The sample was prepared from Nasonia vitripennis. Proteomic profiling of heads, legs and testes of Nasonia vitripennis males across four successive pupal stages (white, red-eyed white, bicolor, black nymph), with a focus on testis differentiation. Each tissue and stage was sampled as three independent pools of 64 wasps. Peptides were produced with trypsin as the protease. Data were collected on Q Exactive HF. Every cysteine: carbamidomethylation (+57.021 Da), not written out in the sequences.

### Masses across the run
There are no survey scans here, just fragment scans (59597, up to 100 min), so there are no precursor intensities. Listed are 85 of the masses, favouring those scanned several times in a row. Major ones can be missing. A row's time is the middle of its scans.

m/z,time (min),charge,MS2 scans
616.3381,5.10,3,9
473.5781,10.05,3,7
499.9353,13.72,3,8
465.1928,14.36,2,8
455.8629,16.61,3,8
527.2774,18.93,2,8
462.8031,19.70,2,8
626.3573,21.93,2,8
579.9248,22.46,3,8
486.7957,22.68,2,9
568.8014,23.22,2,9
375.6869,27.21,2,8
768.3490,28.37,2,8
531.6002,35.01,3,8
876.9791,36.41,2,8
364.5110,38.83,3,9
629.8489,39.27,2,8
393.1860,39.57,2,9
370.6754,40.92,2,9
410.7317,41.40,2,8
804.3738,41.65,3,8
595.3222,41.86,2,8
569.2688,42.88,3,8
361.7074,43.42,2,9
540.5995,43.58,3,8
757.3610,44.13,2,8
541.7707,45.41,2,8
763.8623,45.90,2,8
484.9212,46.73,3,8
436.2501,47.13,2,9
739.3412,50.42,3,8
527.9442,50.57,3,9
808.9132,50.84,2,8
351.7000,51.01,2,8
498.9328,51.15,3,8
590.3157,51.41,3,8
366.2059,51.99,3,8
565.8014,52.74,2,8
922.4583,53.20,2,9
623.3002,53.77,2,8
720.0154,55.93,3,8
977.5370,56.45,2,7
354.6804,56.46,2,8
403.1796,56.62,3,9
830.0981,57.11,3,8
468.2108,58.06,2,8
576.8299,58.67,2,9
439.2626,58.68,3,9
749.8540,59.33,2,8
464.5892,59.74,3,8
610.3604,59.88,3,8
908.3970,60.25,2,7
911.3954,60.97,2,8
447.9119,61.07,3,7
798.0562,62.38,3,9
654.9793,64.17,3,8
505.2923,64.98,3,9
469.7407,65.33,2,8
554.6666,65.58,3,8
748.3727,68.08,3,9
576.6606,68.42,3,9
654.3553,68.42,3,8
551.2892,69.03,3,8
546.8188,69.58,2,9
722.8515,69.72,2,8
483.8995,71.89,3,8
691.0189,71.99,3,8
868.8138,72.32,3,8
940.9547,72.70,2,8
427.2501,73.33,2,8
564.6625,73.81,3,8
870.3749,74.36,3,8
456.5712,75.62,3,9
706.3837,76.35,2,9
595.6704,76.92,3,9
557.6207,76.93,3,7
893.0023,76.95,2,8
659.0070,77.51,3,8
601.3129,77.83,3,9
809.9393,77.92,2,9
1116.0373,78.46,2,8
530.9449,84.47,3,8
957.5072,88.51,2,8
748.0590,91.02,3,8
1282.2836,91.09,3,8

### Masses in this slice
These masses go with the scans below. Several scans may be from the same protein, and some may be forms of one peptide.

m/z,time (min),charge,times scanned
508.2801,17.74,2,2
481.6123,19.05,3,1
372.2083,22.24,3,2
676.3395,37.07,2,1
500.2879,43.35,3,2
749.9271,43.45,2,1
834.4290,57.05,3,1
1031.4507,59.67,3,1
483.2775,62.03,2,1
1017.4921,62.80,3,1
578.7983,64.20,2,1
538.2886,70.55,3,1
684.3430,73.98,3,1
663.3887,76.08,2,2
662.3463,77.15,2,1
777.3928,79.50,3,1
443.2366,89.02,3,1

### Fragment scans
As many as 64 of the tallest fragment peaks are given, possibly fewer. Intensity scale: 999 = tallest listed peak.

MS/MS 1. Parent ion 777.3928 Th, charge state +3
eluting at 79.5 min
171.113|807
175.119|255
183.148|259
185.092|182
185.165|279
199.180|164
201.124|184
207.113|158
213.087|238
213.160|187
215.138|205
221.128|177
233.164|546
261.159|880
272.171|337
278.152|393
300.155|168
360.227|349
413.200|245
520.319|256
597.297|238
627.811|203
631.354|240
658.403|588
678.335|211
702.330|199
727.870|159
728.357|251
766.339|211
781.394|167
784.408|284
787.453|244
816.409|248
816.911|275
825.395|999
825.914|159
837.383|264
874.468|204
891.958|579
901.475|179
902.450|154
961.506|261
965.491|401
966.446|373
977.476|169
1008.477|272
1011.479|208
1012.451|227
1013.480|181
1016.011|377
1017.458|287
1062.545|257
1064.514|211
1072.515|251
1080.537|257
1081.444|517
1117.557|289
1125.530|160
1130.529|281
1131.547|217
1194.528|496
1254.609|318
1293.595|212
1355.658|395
Peak annotations: b2 = 171.113, y2 = 278.152, b3 = 300.155, y11++ = 627.811, y6 = 658.403, y12++ = 678.335, y13++ = 727.870, y14++ = 784.408, y16++ = 891.958, y8 = 901.475, y17++ = 965.491, y18++ = 1016.011, y19++ = 1080.537, y10 = 1117.557, y11 = 1254.609, y12 = 1355.658
First choice: GLETFSQLVTHSENEPGLIMK, probability 99%
Source protein: Beta-hexosaminidase (A0A7M7Q678)

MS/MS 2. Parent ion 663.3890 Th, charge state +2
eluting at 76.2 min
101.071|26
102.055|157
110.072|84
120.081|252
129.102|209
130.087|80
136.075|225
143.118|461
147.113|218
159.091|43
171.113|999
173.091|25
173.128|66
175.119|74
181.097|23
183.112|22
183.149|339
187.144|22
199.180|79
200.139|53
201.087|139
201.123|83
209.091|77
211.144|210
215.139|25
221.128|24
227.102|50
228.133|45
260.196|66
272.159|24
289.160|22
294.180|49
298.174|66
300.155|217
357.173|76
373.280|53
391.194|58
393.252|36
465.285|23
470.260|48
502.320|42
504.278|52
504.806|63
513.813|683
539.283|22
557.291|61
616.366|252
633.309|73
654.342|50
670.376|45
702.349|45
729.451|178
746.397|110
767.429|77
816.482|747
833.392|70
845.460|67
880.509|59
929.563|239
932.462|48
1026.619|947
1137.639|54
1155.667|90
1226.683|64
Peak annotations: imm E = 102.055, y1-H2O = 129.102, y1-NH3 = 130.087, a2 = 143.118, y1 = 147.113, b2 = 171.113, int. AE-CO = 173.091, int. LS-CO = 173.128, int. LS-H2O = 183.112, int. PL-CO = 183.149, int. IN-CO = 200.139, int. AE = 201.087, int. LS = 201.123, int. EP-H2O = 209.091, int. PL = 211.144, int. EP = 227.102, int. IN = 228.133, y2 = 260.196, a3 = 272.159, int. PLS = 298.174, b3 = 300.155, int. INE = 357.173, y3 = 373.280, y8++ = 465.285, int. INEL = 470.260, y4 = 502.320, y9-H2O++ = 504.806, y9++ = 513.813, y5 = 616.366, int. PLSINE = 654.342, y6 = 729.451, y7 = 816.482, y8 = 929.563, y9 = 1026.619, y10-H2O = 1137.639, y10 = 1155.667, y11 = 1226.683
First choice: VAEPLSINELIK, probability 99%
Source protein: glutamine--tRNA ligase (100123765, A0A7M7G9U5)

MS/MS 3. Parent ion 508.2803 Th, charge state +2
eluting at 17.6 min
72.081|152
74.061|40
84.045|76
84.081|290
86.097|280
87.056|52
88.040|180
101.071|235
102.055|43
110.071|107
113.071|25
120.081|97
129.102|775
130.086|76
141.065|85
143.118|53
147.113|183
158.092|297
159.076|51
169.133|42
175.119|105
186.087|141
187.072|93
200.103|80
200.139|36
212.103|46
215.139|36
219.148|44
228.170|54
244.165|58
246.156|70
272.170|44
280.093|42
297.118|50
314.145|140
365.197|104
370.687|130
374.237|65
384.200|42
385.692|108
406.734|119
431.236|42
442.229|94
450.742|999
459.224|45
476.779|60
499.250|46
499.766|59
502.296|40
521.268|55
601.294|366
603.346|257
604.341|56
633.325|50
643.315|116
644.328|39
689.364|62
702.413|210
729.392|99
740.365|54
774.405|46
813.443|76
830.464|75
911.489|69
Peak annotations: imm V = 72.081, imm T = 74.061, imm Q-NH3 = 84.045, imm K-NH3 = 84.081, imm L/I = 86.097, a1 = 87.056, imm Q = 101.071, y1-H2O = 129.102, y1-NH3 = 130.086, y1 = 147.113, a2 = 158.092, b2 = 186.087, b3-NH3 = 297.118, b3 = 314.145, y3 = 374.237, y7-H2O++ = 406.734, parent-NH3++ = 499.766, y4 = 502.296, y5 = 603.346, y6 = 702.413, y7-NH3 = 813.443, y7 = 830.464
First choice: NAQVTQNLK, probability 99%
Source protein: glutamine--tRNA ligase (100123765, A0A7M7G9U5)

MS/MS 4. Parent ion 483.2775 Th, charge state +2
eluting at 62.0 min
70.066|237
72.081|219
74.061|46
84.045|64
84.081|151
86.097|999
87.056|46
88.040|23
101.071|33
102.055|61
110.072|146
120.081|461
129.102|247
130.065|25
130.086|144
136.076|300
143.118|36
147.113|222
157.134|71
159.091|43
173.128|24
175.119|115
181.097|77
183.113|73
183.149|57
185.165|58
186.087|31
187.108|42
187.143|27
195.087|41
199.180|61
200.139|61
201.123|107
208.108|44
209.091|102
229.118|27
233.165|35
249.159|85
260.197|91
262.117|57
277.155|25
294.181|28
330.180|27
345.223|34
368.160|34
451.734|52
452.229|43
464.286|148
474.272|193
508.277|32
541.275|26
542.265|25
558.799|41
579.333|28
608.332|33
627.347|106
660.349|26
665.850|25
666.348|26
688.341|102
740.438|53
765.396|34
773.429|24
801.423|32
Peak annotations: imm P = 70.066, imm Q-NH3 = 84.045, imm K-NH3 = 84.081, imm L/I = 86.097, a1 = 101.071, imm F = 120.081, y1-H2O = 129.102, y1-NH3 = 130.086, imm Y = 136.076, y1 = 147.113, b2-H2O = 208.108, b2-NH3 = 209.091, int. LY-CO = 249.159, y2 = 260.197, int. LY = 277.155, int. YGF = 368.160, y4 = 464.286, parent-H2O++ = 474.272, b5-H2O = 541.275, b5-NH3 = 542.265, y5 = 627.347, b6-H2O = 688.341, y6 = 740.438, b7-H2O = 801.423
First choice: QPLYGFLK, probability 99%
Source protein: Beta-hexosaminidase (A0A7M7Q678)

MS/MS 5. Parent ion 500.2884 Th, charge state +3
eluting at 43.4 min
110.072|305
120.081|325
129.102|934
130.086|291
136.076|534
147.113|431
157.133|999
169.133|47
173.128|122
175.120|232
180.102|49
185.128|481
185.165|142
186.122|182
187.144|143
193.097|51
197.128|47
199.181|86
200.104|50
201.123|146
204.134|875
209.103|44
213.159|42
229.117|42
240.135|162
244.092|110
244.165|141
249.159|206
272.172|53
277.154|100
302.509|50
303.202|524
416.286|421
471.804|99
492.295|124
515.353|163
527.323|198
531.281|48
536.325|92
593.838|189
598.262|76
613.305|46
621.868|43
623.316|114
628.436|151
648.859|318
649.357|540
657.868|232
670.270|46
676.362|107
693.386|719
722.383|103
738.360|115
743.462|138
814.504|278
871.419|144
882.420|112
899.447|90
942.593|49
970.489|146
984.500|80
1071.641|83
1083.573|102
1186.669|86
Peak annotations: y1-H2O = 129.102, y1-NH3 = 130.086, y1 = 147.113, a2 = 157.133, b2 = 185.128, int. LV-CO = 185.165, y2-H2O = 186.122, int. AQ = 200.104, int. DL-CO = 201.123, y2 = 204.134, int. LV = 213.159, int. DL = 229.117, int. QD = 244.092, y3 = 303.202, y4 = 416.286, y9++ = 471.804, y5 = 515.353, y10-H2O++ = 527.323, y10++ = 536.325, y11++ = 593.838, y6 = 628.436, y12-H2O++ = 648.859, y12-NH3++ = 649.357, y12++ = 657.868, y13++ = 693.386, y7 = 743.462, y8 = 814.504, b8 = 871.419, y9 = 942.593, b9 = 984.500, y10 = 1071.641, b10 = 1083.573, y11 = 1186.669
First choice: LAQDEKADLVIVGK, probability 99%
Source protein: Electron transfer flavoprotein subunit beta (100114751, A0A7M7G9M9)

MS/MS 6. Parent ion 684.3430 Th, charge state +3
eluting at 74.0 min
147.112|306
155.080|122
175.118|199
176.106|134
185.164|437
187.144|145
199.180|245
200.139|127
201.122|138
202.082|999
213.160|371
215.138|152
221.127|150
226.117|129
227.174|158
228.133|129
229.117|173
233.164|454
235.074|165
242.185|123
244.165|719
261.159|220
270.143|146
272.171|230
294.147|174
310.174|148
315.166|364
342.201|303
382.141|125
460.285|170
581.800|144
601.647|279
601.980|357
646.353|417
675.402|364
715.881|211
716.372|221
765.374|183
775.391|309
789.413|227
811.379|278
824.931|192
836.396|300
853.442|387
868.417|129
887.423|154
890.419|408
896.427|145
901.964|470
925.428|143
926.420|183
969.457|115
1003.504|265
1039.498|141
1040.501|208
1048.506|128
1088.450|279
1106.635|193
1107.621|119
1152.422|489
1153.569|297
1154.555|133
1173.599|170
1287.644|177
Peak annotations: y1 = 175.118, a2 = 233.164, b2 = 261.159, y6-NH3++ = 315.166, int. LLD = 342.201, y4 = 460.285, y6 = 646.353, y14-NH3++ = 765.374, y7 = 775.391, y16-NH3++ = 887.423, y8 = 890.419, y17++ = 969.457, y9 = 1003.504, b9 = 1048.506, y11 = 1173.599, y12 = 1287.644
First choice: IFEDMKNGLLDEGEATLR, probability 99%
Source protein: glutamine--tRNA ligase (100123765, A0A7M7G9U5)

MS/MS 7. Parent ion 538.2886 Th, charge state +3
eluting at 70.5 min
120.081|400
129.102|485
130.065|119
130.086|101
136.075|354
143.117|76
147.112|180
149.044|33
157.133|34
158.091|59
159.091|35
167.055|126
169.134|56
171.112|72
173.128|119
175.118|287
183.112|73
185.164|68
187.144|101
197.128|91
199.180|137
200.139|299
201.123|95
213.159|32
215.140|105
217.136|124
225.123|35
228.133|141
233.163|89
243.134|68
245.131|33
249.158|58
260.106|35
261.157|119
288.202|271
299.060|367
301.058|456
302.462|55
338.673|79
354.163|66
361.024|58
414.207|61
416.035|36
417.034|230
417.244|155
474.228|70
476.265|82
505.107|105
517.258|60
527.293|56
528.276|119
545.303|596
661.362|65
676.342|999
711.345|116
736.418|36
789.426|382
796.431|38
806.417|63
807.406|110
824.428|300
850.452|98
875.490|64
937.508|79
Peak annotations: imm F = 120.081, imm Y = 136.075, int. GL-CO = 143.117, y1-NH3 = 158.091, int. GL = 171.112, y1 = 175.118, int. EL-CO = 215.140, int. IM-CO = 217.136, int. EL-H2O = 225.123, int. EL = 243.134, int. IM = 245.131, int. MQ = 260.106, y2 = 288.202, y5++ = 338.673, y3 = 417.244, y4-H2O = 527.293, y4-NH3 = 528.276, y4 = 545.303, y5 = 676.342, b6 = 711.345, y6 = 789.426, a7 = 796.431, b7-H2O = 806.417, b7-NH3 = 807.406, b7 = 824.428, b8 = 937.508
First choice: YKFNTGLIMQELR, probability 98%
Source protein: glutamine--tRNA ligase (100123765, A0A7M7G9U5)

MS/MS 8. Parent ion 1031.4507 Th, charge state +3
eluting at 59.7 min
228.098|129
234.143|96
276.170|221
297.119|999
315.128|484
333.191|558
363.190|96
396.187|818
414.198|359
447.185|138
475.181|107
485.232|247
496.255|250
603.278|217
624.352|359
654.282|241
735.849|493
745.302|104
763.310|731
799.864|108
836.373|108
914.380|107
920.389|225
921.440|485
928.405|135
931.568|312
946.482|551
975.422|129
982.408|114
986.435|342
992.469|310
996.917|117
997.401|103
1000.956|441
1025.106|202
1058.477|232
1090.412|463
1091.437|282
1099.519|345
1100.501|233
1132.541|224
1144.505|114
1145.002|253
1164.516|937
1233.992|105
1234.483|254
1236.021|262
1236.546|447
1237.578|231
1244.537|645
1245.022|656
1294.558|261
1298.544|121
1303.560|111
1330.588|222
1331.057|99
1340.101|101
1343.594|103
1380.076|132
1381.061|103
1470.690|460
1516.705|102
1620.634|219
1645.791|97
Peak annotations: no assignments
First choice: none found

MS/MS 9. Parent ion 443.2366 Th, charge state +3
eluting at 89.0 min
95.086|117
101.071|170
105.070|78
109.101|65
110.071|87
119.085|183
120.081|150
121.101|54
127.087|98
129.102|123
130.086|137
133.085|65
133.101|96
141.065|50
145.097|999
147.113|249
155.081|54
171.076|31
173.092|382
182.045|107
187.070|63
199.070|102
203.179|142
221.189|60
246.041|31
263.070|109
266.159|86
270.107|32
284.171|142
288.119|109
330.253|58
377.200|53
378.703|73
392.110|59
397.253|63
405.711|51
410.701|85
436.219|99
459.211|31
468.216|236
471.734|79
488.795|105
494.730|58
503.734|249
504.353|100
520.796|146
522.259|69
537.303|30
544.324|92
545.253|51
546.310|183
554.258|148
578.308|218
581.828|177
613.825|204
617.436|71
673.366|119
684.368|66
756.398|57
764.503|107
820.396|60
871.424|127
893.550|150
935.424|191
Peak annotations: no assignments
First choice: no peptide assigned

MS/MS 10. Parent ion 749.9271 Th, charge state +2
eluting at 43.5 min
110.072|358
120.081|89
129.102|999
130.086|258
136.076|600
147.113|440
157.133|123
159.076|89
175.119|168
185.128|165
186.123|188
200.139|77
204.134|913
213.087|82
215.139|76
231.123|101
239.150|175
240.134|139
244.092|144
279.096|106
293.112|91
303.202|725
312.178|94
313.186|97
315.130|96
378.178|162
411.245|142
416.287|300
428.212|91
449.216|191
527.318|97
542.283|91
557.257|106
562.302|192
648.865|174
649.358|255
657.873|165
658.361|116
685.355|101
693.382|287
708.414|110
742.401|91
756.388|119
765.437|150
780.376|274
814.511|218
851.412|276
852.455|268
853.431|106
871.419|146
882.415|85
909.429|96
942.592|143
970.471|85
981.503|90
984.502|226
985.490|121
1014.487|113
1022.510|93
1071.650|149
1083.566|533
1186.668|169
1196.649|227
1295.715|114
The same neutral mass as scan 5, at another charge and at about the same time. The peaks in common include that scan's y3, y4, y8, y9, y10, y11, y12++ and y13++.
Peak annotations: y1-H2O = 129.102, y1-NH3 = 130.086, y1 = 147.113, a2 = 157.133, b2 = 185.128, y2-H2O = 186.123, int. KA = 200.139, y2 = 204.134, int. QD = 244.092, y3 = 303.202, b3 = 313.186, int. AQD = 315.130, y4 = 416.287, b4 = 428.212, y10-H2O++ = 527.318, b10++ = 542.283, b5 = 557.257, y12-H2O++ = 648.865, y12-NH3++ = 649.358, y12++ = 657.873, b6 = 685.355, y13++ = 693.382, b7 = 756.388, y8 = 814.511, b8 = 871.419, y9 = 942.592, b9 = 984.502, y10 = 1071.650, b10 = 1083.566, y11 = 1186.668, b11 = 1196.649, b12 = 1295.715
First choice: LAQDEKADLVIVGK, probability 99%
Source protein: Electron transfer flavoprotein subunit beta (100114751, A0A7M7G9M9)

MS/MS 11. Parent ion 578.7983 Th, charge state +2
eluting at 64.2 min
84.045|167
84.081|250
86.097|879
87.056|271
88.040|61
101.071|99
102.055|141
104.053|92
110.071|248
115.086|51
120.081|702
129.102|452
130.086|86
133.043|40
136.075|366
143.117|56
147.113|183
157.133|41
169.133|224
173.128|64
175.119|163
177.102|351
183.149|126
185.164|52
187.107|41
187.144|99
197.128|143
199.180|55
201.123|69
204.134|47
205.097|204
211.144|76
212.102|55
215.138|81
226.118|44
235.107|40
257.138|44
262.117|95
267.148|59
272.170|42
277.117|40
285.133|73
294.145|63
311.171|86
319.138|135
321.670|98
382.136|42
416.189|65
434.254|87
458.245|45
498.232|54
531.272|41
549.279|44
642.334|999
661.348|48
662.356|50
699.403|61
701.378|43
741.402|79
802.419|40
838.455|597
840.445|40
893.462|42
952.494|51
Peak annotations: imm N = 87.056, imm F = 120.081, y1 = 175.119, a2 = 177.102, b2 = 205.097, int. NPV = 311.171, b3 = 319.138, y5++ = 321.670, b4 = 416.189, y3 = 458.245, b5-NH3 = 498.232, y5 = 642.334, y6 = 741.402, y7 = 838.455, y8 = 952.494
First choice: GFNPVPSPWR, probability 99%
Source protein: glutamine--tRNA ligase (100123765, A0A7M7G9U5)

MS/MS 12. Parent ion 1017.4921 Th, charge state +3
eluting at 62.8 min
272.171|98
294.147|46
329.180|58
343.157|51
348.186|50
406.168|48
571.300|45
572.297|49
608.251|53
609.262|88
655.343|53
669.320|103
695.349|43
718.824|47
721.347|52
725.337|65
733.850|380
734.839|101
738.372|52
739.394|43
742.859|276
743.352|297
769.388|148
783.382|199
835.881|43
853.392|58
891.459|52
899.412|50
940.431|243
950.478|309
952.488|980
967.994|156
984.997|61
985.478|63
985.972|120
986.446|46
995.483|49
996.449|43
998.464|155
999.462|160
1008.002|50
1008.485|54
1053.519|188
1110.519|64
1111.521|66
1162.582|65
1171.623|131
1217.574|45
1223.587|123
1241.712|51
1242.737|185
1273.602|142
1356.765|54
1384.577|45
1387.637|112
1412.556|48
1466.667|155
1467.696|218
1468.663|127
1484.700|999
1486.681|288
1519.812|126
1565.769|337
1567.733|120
Peak annotations: int. DIN = 343.157, y3 = 348.186, b5 = 655.343, b11++ = 669.320, y6-NH3 = 721.347, b12-NH3++ = 725.337, b12++ = 733.850, y6 = 738.372, y13++ = 742.859, b6 = 769.388, b13++ = 783.382, y7 = 853.392, y8 = 940.431, b8 = 995.483, y9 = 1053.519, b9 = 1110.519, b9 isotope = 1111.521, b10 = 1223.587, y11 = 1273.602, y12 = 1387.637, b12 = 1466.667, y13-NH3 = 1467.696, y25++ = 1468.663, y13 = 1484.700, b13 = 1565.769
First choice: LFEHKNPEDINEVPNGYLSDINYNSK as its M+1 isotope, probability 99%
Source protein: glutamine--tRNA ligase (100123765, A0A7M7G9U5)

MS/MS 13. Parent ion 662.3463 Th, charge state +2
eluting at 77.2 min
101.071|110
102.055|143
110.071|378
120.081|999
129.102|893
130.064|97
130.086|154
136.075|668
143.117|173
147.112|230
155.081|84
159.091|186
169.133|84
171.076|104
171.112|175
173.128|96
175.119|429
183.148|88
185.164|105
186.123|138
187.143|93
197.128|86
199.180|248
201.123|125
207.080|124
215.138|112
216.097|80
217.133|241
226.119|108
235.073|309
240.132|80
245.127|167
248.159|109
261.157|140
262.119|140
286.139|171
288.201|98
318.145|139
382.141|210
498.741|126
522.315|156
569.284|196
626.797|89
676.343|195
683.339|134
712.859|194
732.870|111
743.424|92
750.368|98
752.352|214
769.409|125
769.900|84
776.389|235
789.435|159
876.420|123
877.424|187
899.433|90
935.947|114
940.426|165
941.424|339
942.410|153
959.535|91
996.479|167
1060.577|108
Peak annotations: imm Q = 101.071, imm E = 102.055, imm F = 120.081, y1 = 175.119, y2 = 288.201, y5 = 676.343, y6 = 789.435, y8 = 959.535, y9 = 1060.577
First choice: FN[+0.9840]TGLIMQELR as its M+1 isotope, probability 40% / FNTGLIMQELR as its M+2 isotope, probability 30%
Either deamidation, or the instrument picked a heavier isotope.
Source protein: glutamine--tRNA ligase (100123765, A0A7M7G9U5), if the peptide is right

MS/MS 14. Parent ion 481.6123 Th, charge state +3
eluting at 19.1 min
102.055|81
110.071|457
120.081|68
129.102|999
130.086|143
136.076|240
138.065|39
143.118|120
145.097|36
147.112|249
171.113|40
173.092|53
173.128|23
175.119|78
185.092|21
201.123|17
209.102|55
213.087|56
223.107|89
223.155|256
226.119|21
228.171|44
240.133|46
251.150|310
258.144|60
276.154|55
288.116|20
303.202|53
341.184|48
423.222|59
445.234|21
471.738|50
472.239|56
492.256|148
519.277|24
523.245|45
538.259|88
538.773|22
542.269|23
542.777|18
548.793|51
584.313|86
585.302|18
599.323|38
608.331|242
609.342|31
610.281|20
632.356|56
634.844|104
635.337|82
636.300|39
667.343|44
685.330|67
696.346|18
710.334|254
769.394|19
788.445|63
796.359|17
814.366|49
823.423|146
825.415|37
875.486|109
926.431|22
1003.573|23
Peak annotations: y1-H2O = 129.102, y1-NH3 = 130.086, y1 = 147.112, b2 = 228.171, y3 = 303.202, b4-NH3 = 423.222, y5 = 519.277, b12++ = 599.323, y12++ = 608.331, y6 = 632.356, y8 = 788.445, y9 = 875.486, y10 = 1003.573
First choice: VKPDKSGVITDGVK, probability 99%
Source protein: Electron transfer flavoprotein subunit beta (100114751, A0A7M7G9M9)
Likely interfering peptide: HLTGEFEK (2+), giving b2 = 251.150, y2 = 276.154, b5 = 538.259, b6 = 685.330, y6 = 710.334, b7 = 814.366

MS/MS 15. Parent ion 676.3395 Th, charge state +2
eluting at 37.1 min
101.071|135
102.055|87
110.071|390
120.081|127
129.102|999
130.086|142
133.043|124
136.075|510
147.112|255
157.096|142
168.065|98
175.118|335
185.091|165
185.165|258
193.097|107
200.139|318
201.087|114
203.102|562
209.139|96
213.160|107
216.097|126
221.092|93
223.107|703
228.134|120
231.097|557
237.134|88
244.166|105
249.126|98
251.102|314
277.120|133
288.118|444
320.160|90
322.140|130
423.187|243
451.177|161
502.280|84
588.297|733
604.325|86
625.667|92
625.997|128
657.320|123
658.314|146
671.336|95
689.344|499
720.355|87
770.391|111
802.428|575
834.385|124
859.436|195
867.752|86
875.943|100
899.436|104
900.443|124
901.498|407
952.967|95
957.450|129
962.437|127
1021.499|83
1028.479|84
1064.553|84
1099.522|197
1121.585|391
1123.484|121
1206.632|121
Peak annotations: imm E = 102.055, y1-H2O = 129.102, y1-NH3 = 130.086, imm Y = 136.075, y1 = 147.112, int. VI-CO = 185.165, int. GY-CO = 193.097, a2 = 203.102, int. VI = 213.160, int. NT = 216.097, int. GY = 221.092, b2 = 231.097, b3 = 288.118, int. GYV = 320.160, a4 = 423.187, b4 = 451.177, y5 = 588.297, y6-H2O = 671.336, y6 = 689.344, y7 = 802.428, y8 = 901.498, y9 = 1064.553, y10 = 1121.585
First choice: TEGYVITPNTEK, probability 99%
Source protein: glutamine--tRNA ligase (100123765, A0A7M7G9U5)
Likely interfering peptide: SYAEELMNHGAK (2+), giving b2 = 251.102, b3 = 322.140, y7 = 770.391, y8 = 899.436, y9 = 1028.479, y10 = 1099.522

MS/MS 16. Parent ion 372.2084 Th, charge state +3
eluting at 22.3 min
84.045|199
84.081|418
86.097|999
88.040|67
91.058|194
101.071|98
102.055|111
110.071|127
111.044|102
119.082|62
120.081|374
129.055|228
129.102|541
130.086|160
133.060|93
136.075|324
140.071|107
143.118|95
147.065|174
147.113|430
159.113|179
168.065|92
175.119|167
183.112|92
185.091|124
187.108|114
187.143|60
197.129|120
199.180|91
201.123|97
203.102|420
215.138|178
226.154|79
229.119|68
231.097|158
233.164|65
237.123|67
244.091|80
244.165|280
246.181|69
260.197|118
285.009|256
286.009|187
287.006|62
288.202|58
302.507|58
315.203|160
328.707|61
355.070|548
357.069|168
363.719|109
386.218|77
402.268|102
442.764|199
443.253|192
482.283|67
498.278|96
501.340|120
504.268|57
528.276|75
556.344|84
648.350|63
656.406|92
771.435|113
Peak annotations: imm E-H2O = 84.045, imm K-NH3 = 84.081, imm L/I = 86.097, imm D = 88.040, imm E = 102.055, y1-H2O = 129.102, y1-NH3 = 130.086, y1 = 147.113, a2 = 203.102, y2-H2O = 226.154, b2 = 231.097, y2 = 244.165, y3 = 315.203, y6++ = 328.707, y7++ = 386.218, y8++ = 442.764, y9-H2O++ = 498.278, y6 = 656.406, y7 = 771.435
First choice: TELDNVKAPK, probability 99%
Source protein: glutamine--tRNA ligase (100123765, A0A7M7G9U5)

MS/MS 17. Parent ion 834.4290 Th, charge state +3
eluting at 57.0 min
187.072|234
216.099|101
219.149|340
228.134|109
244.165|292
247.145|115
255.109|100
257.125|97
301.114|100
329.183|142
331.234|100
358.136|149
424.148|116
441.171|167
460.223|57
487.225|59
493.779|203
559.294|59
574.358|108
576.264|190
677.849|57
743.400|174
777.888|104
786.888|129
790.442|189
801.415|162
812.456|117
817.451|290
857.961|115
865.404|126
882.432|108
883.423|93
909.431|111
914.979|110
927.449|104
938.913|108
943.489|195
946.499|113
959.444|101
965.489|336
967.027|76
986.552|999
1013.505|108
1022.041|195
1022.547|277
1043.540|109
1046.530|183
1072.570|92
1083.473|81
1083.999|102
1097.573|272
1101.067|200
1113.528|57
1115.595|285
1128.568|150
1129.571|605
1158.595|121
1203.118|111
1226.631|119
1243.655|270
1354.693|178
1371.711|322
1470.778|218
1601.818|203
Peak annotations: b2 = 187.072, int. TN = 216.099, int. NI = 228.134, y2 = 244.165, int. QQ = 257.125, b3 = 301.114, int. ITN = 329.183, b4 = 358.136, b5-H2O = 441.171, int. TNIM = 460.223, y9++ = 493.779, y5 = 574.358, y12-NH3++ = 677.849, y7 = 790.442, y14++ = 801.415, y15++ = 857.961, b9-H2O = 882.432, b9-NH3 = 883.423, y16++ = 914.979, y17++ = 965.489, y9 = 986.552, y18++ = 1022.041, y18++ isotope = 1022.547, y19++ = 1072.570, y10-H2O = 1097.573, y20++ = 1101.067, b11-NH3 = 1113.528, y10 = 1115.595, y11-NH3 = 1226.631, y11 = 1243.655, y12-NH3 = 1354.693, y12 = 1371.711, y13 = 1470.778, y14 = 1601.818
First choice: DANGTITNIMVQQEPVSETTKPK, probability 90%
Source protein: glutamine--tRNA ligase (100123765, A0A7M7G9U5)

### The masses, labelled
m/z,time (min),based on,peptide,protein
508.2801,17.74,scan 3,NAQVTQNLK,glutamine--tRNA ligase (A0A7M7G9U5)
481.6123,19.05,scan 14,VKPDKSGVITDGVK,Electron transfer flavoprotein subunit beta (A0A7M7G9M9)
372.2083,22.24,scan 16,TELDNVKAPK,glutamine--tRNA ligase (A0A7M7G9U5)
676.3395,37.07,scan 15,TEGYVITPNTEK,glutamine--tRNA ligase (A0A7M7G9U5)
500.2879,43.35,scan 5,LAQDEKADLVIVGK,Electron transfer flavoprotein subunit beta (A0A7M7G9M9)
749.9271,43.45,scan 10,LAQDEKADLVIVGK,Electron transfer flavoprotein subunit beta (A0A7M7G9M9)
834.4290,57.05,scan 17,DANGTITNIMVQQEPVSETTKPK,glutamine--tRNA ligase (A0A7M7G9U5)
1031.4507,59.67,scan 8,unlabelled,-
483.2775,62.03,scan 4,QPLYGFLK,Beta-hexosaminidase (A0A7M7Q678)
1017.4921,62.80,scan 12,LFEHKNPEDINEVPNGYLSDINYNSK as its M+1 isotope,glutamine--tRNA ligase (A0A7M7G9U5)
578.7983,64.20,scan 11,GFNPVPSPWR,glutamine--tRNA ligase (A0A7M7G9U5)
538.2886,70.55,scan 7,YKFNTGLIMQELR,glutamine--tRNA ligase (A0A7M7G9U5)
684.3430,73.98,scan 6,IFEDMKNGLLDEGEATLR,glutamine--tRNA ligase (A0A7M7G9U5)
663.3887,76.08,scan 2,VAEPLSINELIK,glutamine--tRNA ligase (A0A7M7G9U5)
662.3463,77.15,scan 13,FN[+0.9840]TGLIMQELR as its M+1 isotope (only a guess),"glutamine--tRNA ligase (A0A7M7G9U5), if the peptide is right"
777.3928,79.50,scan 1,GLETFSQLVTHSENEPGLIMK,Beta-hexosaminidase (A0A7M7Q678)
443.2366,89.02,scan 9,unlabelled,-

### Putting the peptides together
- Scans 1 and 4: 2 peptides of Beta-hexosaminidase (A0A7M7Q678). These scans cover residues 158-178 and 316-323 of its 542 residues.
- Scans 2, 3, 6, 7, 11, 12, 15, 16 and 17: 9 peptides of glutamine--tRNA ligase (100123765, A0A7M7G9U5). These scans cover residues 24-32, 140-152, 179-188, 213-224, 238-249, 365-374, 384-401, 651-673 and 693-718 of its 772 residues. Scan 13 may belong here too.
- Scans 5, 10 and 14: 2 peptides of Electron transfer flavoprotein subunit beta (100114751, A0A7M7G9M9). These scans cover residues 20-33 and 109-122 of its 253 residues.